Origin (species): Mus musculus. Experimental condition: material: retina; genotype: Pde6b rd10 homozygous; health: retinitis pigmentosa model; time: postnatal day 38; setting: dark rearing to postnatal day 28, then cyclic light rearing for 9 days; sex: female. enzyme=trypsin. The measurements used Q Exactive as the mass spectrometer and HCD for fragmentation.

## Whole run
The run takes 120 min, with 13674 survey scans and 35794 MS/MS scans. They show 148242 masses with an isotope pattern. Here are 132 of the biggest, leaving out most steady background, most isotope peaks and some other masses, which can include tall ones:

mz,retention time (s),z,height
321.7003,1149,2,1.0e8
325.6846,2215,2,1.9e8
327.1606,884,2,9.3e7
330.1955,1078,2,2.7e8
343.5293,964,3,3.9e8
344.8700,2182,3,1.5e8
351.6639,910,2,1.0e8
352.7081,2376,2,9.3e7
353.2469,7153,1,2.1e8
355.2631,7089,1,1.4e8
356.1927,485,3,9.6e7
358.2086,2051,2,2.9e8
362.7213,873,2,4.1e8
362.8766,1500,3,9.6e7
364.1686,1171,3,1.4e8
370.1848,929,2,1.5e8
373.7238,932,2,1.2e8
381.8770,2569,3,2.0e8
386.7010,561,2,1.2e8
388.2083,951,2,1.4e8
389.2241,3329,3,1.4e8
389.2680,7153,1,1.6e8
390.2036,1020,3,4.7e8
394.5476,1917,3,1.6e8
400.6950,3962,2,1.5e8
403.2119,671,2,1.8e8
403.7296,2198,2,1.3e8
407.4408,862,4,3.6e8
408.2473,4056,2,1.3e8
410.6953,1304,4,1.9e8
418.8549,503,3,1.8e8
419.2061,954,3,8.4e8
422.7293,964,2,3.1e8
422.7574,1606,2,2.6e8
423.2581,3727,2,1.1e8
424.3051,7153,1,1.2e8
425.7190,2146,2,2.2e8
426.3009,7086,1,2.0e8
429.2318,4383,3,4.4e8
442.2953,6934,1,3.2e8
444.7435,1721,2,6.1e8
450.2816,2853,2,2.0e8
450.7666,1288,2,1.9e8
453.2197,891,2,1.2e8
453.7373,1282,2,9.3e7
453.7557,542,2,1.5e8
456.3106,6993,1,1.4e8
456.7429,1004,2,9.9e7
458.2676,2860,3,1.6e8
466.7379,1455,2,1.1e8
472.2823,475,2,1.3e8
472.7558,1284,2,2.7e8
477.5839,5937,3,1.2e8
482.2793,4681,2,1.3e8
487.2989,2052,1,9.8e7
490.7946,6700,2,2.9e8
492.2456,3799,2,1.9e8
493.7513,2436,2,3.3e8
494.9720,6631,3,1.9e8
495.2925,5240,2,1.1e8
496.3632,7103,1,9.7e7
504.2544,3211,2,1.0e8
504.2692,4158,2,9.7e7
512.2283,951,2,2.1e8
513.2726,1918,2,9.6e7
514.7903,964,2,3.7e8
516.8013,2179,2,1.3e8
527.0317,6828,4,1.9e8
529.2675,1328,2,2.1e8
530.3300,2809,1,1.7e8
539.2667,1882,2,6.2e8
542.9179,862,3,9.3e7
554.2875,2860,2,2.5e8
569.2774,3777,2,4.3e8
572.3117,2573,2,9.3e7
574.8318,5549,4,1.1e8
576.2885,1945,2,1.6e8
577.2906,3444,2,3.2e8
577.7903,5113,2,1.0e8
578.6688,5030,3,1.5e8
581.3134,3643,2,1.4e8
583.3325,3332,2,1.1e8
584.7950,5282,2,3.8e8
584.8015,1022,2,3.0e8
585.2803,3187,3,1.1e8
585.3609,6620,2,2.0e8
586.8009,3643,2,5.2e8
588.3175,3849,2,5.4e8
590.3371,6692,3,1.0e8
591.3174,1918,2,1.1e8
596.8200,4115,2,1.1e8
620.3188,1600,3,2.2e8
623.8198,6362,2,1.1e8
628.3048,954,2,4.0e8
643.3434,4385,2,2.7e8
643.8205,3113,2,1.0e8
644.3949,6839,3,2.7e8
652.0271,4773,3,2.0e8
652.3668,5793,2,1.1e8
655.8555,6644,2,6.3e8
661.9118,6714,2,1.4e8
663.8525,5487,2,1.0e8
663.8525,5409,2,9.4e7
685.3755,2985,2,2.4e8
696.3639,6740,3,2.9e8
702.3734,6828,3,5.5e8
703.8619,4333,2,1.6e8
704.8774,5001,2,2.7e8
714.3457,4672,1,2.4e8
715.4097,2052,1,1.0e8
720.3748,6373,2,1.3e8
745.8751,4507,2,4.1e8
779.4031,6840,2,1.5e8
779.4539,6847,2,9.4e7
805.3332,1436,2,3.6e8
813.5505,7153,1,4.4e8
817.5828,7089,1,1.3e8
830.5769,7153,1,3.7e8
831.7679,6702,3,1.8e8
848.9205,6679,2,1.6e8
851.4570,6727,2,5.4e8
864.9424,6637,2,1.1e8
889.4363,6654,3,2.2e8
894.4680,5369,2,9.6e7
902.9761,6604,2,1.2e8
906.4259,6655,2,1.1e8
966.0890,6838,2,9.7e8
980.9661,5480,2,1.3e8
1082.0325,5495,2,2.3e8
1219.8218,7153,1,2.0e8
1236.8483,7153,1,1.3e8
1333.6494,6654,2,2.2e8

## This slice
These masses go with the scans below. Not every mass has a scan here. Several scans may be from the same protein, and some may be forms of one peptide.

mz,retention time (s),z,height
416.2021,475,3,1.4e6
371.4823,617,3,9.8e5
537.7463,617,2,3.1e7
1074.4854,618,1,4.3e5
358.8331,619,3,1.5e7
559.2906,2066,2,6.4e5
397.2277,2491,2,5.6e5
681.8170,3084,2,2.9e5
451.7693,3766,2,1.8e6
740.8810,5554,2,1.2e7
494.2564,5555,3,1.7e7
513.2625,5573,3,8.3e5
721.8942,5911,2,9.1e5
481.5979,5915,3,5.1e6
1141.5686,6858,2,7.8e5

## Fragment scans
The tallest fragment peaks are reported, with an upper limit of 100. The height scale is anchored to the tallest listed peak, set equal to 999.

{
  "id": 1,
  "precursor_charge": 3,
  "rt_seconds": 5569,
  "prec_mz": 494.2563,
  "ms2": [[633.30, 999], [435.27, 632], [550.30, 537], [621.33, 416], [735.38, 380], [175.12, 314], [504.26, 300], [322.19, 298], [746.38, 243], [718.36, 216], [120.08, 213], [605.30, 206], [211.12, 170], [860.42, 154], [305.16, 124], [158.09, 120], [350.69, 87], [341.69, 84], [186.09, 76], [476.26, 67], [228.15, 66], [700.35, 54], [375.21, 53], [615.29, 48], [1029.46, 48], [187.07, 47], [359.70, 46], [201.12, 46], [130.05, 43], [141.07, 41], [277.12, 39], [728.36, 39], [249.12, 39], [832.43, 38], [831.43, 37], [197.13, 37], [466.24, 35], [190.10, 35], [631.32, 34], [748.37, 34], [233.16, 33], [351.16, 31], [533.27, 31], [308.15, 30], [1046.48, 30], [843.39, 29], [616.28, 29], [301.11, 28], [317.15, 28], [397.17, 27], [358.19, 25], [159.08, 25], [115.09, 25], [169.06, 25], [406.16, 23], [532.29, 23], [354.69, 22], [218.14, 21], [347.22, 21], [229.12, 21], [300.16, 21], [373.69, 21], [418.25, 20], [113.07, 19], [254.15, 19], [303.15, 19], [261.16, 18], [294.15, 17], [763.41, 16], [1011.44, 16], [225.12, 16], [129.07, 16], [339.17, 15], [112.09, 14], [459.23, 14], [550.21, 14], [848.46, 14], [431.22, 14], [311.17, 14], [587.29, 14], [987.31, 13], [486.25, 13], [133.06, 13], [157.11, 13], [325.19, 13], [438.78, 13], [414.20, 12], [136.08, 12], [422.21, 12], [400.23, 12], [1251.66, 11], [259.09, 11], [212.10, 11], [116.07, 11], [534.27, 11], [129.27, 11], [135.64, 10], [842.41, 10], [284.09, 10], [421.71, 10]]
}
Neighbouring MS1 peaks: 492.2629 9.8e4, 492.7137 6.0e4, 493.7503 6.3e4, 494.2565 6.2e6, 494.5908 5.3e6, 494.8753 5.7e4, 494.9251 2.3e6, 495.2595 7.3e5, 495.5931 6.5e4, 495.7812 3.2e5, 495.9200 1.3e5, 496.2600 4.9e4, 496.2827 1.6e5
Top hit: ARFEELNADLFR - 0.99
From: Heat shock cognate 71 kDa protein (Hspa8, P63017) (or a close relative)
Annotated peaks:
633.30  b5
435.27  y3
550.30  y4
621.33  y5
735.38  y6
175.12  y1
504.26  b4
322.19  y2
746.38  b6
718.36  y6-NH3
120.08  immonium F
605.30  a5
211.12  b2-NH3
860.42  b7
305.16  y2-NH3
158.09  y1-NH3
186.09  internal-NA
476.26  a4
228.15  b2
375.21  b3
615.29  b5-H2O
1029.46  b9-NH3
187.07  internal-AD
201.12  internal-DL-CO
277.12  internal-FE
249.12  internal-FE-CO
832.43  a7
831.43  y7-NH3
466.24  b8²⁺
233.16  internal-LF-CO
533.27  y4-NH3
308.15  b5-H2O²⁺
843.39  b7-NH3
616.28  b5-NH3
301.11  internal-NAD
317.15  b5²⁺
358.19  b3-NH3
159.08  internal-AD-CO
406.16  internal-FEE
532.29  y4-H2O
218.14  y3²⁺
347.22  a3
229.12  internal-DL
300.16  internal-ADL
373.69  b6²⁺
418.25  y3-NH3
261.16  internal-LF
112.09  immonium R-NH3
848.46  y7
311.17  y5²⁺
486.25  b4-H2O
157.11  y1-H2O
414.20  internal-LNAD
259.09  internal-EE
842.41  b7-H2O
421.71  b7-H2O²⁺

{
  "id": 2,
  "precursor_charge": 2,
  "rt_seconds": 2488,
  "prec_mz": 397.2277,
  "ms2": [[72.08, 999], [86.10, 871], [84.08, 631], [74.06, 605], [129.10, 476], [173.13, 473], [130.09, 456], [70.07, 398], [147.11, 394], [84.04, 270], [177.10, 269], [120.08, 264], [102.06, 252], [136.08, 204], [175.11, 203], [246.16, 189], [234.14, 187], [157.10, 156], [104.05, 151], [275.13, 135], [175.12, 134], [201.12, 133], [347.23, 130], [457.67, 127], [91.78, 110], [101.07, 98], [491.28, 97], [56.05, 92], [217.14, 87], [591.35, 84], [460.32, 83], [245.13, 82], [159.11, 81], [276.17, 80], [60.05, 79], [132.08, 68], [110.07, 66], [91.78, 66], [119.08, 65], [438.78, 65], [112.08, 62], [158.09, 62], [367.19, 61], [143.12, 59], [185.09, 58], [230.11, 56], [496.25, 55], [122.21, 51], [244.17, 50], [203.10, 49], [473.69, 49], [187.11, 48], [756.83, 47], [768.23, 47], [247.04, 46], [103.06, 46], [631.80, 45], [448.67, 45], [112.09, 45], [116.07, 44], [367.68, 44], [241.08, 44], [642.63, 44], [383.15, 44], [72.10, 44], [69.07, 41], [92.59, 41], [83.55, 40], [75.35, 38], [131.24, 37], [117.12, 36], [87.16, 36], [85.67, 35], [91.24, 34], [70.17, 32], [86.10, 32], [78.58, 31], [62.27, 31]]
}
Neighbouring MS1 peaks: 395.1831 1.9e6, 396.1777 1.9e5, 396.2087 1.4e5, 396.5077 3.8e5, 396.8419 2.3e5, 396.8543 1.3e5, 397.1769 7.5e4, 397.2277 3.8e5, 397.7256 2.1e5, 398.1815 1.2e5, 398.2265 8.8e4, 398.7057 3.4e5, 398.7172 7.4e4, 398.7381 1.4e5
Top hit: TTMLLSK - 0.99
From: Dynactin subunit 3 (Dctn3, Q9Z0Y1)
Annotated peaks:
86.10  immonium L/I
84.08  immonium K-NH3
74.06  a1
129.10  y1-H2O
130.09  y1-NH3
147.11  y1
175.11  a2
234.14  y2
104.05  immonium M
347.23  y3
591.35  y5
460.32  y4
60.05  immonium S
185.09  b2-H2O
203.10  b2

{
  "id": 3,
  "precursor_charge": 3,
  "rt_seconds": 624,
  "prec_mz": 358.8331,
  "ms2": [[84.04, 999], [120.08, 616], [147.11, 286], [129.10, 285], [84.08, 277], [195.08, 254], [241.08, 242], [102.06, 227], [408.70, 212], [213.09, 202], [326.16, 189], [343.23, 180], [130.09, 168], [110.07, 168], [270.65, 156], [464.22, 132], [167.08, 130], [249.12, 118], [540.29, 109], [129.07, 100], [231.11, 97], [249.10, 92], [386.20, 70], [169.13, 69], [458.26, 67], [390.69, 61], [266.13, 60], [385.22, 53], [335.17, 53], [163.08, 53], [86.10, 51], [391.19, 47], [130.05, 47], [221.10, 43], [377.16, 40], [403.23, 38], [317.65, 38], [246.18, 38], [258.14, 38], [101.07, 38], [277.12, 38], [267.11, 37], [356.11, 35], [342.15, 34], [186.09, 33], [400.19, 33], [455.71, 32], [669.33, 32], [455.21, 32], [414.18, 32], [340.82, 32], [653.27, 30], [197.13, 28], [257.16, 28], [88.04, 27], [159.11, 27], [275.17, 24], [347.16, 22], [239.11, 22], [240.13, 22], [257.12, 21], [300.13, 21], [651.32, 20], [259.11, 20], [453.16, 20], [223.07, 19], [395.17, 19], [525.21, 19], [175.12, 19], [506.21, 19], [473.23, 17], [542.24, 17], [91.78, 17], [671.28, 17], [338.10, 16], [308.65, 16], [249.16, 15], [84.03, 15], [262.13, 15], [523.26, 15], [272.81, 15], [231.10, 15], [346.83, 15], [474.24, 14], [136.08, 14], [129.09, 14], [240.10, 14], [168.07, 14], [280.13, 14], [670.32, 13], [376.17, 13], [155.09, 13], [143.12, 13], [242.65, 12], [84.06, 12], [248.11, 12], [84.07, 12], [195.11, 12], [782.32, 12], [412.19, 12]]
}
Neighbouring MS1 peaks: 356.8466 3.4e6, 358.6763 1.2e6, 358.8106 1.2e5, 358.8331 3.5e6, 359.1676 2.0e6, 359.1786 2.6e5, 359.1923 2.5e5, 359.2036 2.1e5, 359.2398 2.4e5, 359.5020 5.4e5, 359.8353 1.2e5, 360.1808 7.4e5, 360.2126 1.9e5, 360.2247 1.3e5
Top hit: EEFEHQQK - 0.99
From: Heat shock cognate 71 kDa protein (Hspa8, P63017)
Annotated peaks:
84.04  immonium E-H2O
120.08  immonium F
147.11  y1
129.10  y1-H2O
84.08  immonium K-NH3
241.08  b2-H2O
102.06  a1
408.70  y6²⁺
326.16  y5-H2O²⁺
130.09  y1-NH3
110.07  immonium H
270.65  y4²⁺
464.22  y7-H2O²⁺
540.29  y4
386.20  y3-NH3
385.22  y3-H2O
335.17  y5²⁺
377.16  internal-EHQ-H2O
403.23  y3
258.14  y2-NH3
101.07  immonium Q
400.19  y6-NH3²⁺
669.33  y5
414.18  internal-FEH
257.16  y2-H2O
275.17  y2
651.32  y5-H2O
395.17  internal-EHQ
473.23  y7²⁺
542.24  internal-FEHQ
262.13  y4-NH3²⁺
523.26  y4-NH3
272.81  y6³⁺
231.10  a2
782.32  b6-H2O

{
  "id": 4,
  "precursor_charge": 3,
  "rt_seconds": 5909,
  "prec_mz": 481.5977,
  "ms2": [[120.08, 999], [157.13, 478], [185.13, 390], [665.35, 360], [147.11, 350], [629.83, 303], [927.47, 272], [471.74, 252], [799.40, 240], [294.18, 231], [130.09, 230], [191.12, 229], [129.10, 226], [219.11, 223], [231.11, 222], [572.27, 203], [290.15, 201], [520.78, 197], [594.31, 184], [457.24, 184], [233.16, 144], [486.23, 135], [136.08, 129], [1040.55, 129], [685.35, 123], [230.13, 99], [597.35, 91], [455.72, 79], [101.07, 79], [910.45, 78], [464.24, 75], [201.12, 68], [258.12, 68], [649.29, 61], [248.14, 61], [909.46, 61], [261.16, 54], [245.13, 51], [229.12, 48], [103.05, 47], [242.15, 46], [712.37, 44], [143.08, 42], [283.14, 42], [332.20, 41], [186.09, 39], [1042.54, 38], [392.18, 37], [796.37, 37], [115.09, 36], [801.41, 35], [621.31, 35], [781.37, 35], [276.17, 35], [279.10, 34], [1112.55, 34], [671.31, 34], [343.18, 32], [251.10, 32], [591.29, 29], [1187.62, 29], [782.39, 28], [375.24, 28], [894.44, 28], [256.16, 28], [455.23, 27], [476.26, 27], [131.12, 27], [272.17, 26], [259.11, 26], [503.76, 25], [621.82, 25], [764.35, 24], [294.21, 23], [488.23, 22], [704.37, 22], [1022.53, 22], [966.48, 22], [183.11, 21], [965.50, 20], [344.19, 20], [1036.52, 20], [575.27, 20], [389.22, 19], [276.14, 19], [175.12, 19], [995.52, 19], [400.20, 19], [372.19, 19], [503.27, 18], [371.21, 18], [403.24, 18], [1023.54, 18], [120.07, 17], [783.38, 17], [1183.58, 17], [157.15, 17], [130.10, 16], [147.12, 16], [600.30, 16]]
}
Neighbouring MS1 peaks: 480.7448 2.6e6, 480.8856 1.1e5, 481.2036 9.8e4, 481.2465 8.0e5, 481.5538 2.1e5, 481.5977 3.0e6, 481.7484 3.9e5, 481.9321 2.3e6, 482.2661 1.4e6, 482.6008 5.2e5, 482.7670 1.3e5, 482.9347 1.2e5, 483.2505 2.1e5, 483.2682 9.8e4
Top hit: IAAFLQSDRFFK - 0.99
From: Glutathione S-transferase Mu 5 (Gstm5, P48774)
Annotated peaks:
120.08  immonium F
157.13  a2
185.13  b2
665.35  y11²⁺
147.11  y1
629.83  y10²⁺
927.47  y7
799.40  y6
294.18  y2
130.09  y1-NH3
191.12  internal-AF-CO
129.10  y1-H2O
219.11  internal-AF
290.15  internal-AAF
520.78  y8²⁺
594.31  y9²⁺
233.16  internal-FL-CO
1040.55  y8
597.35  y4
455.72  y7-NH3²⁺
101.07  immonium Q
910.45  y7-NH3
464.24  y7²⁺
909.46  y7-H2O
261.16  internal-FL
242.15  internal-LQ
712.37  y5
143.08  internal-AA
332.20  internal-AFL
115.09  internal-AA-CO
276.17  y2-H2O
1187.62  y9
375.24  a4
256.16  b3
455.23  y7-H2O²⁺
389.22  internal-FLQ
403.24  b4

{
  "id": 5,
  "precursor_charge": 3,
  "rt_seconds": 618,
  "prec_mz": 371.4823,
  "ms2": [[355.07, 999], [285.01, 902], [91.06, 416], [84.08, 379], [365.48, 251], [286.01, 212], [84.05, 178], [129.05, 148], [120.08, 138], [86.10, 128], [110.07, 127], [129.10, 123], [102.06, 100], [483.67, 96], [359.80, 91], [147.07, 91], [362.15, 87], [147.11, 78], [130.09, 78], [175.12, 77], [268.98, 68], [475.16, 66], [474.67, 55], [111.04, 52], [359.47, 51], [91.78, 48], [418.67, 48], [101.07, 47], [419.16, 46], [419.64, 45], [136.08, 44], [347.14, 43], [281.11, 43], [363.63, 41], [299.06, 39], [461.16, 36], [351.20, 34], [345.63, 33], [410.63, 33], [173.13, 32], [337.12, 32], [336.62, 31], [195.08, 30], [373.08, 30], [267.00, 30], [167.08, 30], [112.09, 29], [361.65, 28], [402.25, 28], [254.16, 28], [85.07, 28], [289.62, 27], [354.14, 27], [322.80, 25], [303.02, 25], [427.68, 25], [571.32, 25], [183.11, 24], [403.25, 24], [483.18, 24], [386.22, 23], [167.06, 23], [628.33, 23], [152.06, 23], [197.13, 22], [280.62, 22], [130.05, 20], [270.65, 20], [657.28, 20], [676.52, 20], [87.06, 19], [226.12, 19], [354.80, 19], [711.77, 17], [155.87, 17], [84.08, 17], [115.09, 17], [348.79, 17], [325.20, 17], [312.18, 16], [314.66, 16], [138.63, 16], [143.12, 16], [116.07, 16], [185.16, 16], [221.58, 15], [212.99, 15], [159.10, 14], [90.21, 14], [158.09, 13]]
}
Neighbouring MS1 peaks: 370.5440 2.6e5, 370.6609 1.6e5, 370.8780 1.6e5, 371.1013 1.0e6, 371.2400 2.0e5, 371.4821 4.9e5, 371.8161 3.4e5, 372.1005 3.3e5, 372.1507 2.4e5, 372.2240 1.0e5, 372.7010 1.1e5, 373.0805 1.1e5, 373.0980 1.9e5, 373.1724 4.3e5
Top hit: EEFEHQQK + a calcium ion in place of two protons (+37.947 Da) (site open) - 0.35
From: Heat shock cognate 71 kDa protein (Hspa8, P63017), if the peptide is right
Annotated peaks:
84.08  immonium K-NH3
365.48  prec-H2O³⁺
84.05  immonium E-H2O
120.08  immonium F
110.07  immonium H
129.10  y1-H2O
102.06  a1
483.67  b7²⁺
147.11  y1
130.09  y1-NH3
475.16  b7-NH3²⁺
418.67  y6-H2O²⁺
101.07  immonium Q
419.16  y6-NH3²⁺
419.64  b6²⁺
345.63  y5-NH3²⁺
410.63  b6-H2O²⁺
354.14  y5²⁺
427.68  y6²⁺
270.65  y4²⁺

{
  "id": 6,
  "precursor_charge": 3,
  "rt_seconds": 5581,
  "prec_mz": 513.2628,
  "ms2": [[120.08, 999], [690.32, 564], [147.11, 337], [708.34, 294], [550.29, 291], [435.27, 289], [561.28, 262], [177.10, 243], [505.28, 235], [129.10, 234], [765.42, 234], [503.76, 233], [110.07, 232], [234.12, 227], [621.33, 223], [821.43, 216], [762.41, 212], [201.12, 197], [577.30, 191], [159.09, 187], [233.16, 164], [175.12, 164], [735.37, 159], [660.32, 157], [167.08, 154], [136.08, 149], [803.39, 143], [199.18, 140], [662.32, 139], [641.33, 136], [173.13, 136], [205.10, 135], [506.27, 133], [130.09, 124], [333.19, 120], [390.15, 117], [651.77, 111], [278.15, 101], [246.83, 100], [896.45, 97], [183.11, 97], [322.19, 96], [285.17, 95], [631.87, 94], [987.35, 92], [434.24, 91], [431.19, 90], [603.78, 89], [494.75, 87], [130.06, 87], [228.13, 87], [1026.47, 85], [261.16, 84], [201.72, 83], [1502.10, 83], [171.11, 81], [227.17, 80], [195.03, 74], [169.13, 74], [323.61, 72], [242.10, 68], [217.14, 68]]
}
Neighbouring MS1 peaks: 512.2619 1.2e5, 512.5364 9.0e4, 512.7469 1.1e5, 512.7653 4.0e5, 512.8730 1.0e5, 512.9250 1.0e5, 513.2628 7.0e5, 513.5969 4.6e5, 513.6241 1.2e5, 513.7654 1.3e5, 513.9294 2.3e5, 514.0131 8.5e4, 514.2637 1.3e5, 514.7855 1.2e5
Relative to scan 1, the neutral mass is about 57.02 Da heavier. Recurring here: scan 1's y1, y2, y3, y4, y5 and y6. Shifted by that mass, divided by the ion's charge: that scan's b2 to 285.17, b4 to 561.28, b5 to 690.32, b8²⁺ to 494.75.
Top hit: (cam)-ARFEELNADLFR - 0.70
From: Heat shock cognate 71 kDa protein (Hspa8, P63017) (or a close relative), if the peptide is right
Annotated peaks:
120.08  immonium F
690.32  b5
550.29  y4
435.27  y3
561.28  b4
621.33  y5
175.12  y1
735.37  y6
662.32  a5
322.19  y2
285.17  b2
494.75  b8²⁺

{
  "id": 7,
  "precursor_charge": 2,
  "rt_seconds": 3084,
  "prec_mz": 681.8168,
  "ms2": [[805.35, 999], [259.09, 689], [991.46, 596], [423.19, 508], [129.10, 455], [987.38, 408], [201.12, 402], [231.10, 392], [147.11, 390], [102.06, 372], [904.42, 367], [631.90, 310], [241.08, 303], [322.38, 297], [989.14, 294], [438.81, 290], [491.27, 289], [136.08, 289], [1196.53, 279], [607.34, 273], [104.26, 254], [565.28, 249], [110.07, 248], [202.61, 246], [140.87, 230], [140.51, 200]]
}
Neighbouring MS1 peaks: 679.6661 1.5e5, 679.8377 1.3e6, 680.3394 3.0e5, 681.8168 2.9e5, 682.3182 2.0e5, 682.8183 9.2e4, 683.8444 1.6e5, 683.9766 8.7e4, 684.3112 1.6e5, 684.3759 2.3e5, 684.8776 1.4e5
Top hit: EEISVEDEAVDK - 0.90
From: Neutral alpha-glucosidase C (Ganc, Q8BVW0)
Annotated peaks:
805.35  y7
259.09  b2
991.46  y9
129.10  y1-H2O
201.12  internal-IS
231.10  a2
147.11  y1
102.06  a1
904.42  y8
241.08  b2-H2O

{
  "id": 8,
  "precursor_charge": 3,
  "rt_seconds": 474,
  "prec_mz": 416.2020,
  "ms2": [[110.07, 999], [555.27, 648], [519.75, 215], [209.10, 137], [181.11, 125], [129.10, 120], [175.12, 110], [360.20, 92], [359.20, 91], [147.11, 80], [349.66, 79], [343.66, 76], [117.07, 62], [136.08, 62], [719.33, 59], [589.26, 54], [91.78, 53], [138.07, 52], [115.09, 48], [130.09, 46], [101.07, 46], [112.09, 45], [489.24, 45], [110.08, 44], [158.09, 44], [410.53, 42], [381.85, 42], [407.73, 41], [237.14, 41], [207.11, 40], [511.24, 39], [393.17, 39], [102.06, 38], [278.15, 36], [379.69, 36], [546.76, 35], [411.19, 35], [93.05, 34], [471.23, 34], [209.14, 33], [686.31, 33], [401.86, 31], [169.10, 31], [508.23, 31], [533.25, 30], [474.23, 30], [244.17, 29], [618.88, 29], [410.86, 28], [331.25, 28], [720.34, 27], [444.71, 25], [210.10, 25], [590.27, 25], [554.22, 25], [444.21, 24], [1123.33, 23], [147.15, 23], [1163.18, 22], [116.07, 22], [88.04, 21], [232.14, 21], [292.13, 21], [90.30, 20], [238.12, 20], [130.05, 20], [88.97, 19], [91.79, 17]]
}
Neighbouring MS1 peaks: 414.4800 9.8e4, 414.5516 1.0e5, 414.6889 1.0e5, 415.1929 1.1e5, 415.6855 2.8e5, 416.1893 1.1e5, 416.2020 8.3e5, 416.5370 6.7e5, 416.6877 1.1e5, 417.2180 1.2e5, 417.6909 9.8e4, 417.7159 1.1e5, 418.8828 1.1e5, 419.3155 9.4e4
Top hit: HAYRTEEQGR - 0.99
From: Golgi apparatus protein 1 (Glg1, Q61543)
Annotated peaks:
110.07  immonium H
555.27  y9²⁺
519.75  y8²⁺
209.10  b2
181.11  a2
175.12  y1
360.20  y3
136.08  immonium Y
719.33  y6
101.07  immonium Q
112.09  immonium R-NH3
489.24  y4
158.09  y1-NH3
410.53  prec-NH3³⁺
511.24  b4-NH3
102.06  immonium E
379.69  b6²⁺
546.76  y9-NH3²⁺
471.23  y4-H2O
508.23  b8²⁺
444.21  b7²⁺
232.14  y2

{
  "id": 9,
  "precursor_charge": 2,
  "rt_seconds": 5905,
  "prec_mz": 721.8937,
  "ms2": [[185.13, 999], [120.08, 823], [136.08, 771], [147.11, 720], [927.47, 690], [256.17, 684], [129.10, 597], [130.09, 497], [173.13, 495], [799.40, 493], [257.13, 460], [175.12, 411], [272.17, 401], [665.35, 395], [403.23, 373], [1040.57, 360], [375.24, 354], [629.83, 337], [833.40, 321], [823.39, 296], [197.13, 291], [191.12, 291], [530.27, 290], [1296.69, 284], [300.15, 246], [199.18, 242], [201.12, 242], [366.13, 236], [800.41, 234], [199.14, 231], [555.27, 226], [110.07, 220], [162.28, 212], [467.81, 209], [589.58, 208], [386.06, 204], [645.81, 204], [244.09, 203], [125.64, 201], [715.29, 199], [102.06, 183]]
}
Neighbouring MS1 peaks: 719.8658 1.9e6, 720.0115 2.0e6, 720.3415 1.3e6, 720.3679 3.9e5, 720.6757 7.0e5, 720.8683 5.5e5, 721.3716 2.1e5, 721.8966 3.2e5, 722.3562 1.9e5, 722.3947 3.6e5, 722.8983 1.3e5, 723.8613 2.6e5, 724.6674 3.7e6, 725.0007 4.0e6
The same neutral mass as scan 4, at another charge and at about the same time. Shared peaks include scan 4's b3, b4, y1, y6, y7, y8, y10²⁺ and y11²⁺.
Top hit: IAAFLQSDRFFK - 0.99
From: Glutathione S-transferase Mu 5 (Gstm5, P48774)
Annotated peaks:
185.13  b2
120.08  immonium F
147.11  y1
927.47  y7
256.17  b3
129.10  y1-H2O
130.09  y1-NH3
799.40  y6
665.35  y11²⁺
403.23  b4
1040.57  y8
375.24  a4
629.83  y10²⁺
1296.69  b11

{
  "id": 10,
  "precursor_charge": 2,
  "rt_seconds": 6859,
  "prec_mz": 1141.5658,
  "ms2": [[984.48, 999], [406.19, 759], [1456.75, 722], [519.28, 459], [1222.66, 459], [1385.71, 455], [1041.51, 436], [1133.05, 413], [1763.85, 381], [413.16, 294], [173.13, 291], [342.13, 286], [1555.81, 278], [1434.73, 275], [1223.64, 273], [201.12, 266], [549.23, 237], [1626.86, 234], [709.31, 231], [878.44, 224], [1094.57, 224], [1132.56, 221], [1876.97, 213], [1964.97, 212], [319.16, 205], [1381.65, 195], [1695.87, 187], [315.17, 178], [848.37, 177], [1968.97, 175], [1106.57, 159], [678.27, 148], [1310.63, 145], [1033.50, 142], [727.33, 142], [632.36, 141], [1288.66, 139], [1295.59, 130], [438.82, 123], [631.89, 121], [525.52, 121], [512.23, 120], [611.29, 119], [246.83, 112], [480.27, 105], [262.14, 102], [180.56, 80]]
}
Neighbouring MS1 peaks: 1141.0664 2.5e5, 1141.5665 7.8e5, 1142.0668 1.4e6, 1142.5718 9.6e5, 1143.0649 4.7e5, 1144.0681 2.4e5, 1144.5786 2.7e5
Top hit: none found

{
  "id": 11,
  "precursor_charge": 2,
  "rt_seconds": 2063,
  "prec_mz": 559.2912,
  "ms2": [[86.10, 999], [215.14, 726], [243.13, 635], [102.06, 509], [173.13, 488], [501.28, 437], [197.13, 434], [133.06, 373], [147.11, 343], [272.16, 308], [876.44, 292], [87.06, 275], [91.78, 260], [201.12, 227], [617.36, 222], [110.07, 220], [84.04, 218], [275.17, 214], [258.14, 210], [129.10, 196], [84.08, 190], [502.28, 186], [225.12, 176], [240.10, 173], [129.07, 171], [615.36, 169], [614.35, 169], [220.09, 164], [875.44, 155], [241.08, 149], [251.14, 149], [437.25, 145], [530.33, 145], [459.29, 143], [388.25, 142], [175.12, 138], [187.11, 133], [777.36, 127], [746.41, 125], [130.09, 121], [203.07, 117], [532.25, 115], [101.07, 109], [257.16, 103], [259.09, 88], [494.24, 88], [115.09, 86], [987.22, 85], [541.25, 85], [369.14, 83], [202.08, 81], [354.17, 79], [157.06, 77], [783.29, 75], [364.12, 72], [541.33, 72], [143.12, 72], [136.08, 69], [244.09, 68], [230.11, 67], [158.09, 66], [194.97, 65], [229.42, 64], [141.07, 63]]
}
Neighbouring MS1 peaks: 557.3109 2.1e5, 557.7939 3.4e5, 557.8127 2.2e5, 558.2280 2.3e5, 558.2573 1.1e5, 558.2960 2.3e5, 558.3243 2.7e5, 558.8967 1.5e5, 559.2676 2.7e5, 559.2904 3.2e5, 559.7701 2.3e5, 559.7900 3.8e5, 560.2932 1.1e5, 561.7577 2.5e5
Top hit: ELEESAAIQK - 0.99
From: Monoacylglycerol lipase ABHD6 (Abhd6, Q8R2Y0)
Annotated peaks:
86.10  immonium L/I
215.14  a2
243.13  b2
102.06  a1
147.11  y1
617.36  y6
84.04  immonium E-H2O
275.17  y2
258.14  y2-NH3
129.10  y1-H2O
84.08  immonium K-NH3
225.12  b2-H2O
875.44  y8
530.33  y5
459.29  y4
388.25  y3
746.41  y7
130.09  y1-NH3
101.07  immonium Q
257.16  y2-H2O
354.17  b3-H2O
230.11  internal-SAA

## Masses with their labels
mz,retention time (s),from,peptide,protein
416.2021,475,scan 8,HAYRTEEQGR,Glg1
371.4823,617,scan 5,"EEFEHQQK, carrying a calcium ion in place of two protons (+37.947 Da) at an undetermined site (only a guess)","Hspa8, if the peptide is right"
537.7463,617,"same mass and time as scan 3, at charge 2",EEFEHQQK,Hspa8
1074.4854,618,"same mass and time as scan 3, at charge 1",EEFEHQQK,Hspa8
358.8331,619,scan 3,EEFEHQQK,Hspa8
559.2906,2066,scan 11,ELEESAAIQK,Abhd6
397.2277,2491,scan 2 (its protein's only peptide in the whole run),TTMLLSK,Dctn3 (rests on one peptide)
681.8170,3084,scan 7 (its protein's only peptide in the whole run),EEISVEDEAVDK,Ganc (rests on one peptide)
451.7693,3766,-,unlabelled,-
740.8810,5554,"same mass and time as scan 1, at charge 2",ARFEELNADLFR,Hspa8 (or a close relative)
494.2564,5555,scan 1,ARFEELNADLFR,Hspa8 (or a close relative)
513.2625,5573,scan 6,(cam)-ARFEELNADLFR (uncertain),"Hspa8 (or a close relative), if the peptide is right"
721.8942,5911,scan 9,IAAFLQSDRFFK,Gstm5
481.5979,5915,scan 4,IAAFLQSDRFFK,Gstm5
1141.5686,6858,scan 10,unlabelled,-

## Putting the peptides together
- Scans 1 and 3: 2 peptides of Heat shock cognate 71 kDa protein (Hspa8, P63017). These scans cover residues 300-311 and 590-597 of its 646 residues. 1 of the peptides could also come from a close relative. Scans 5 and 6 may belong here too.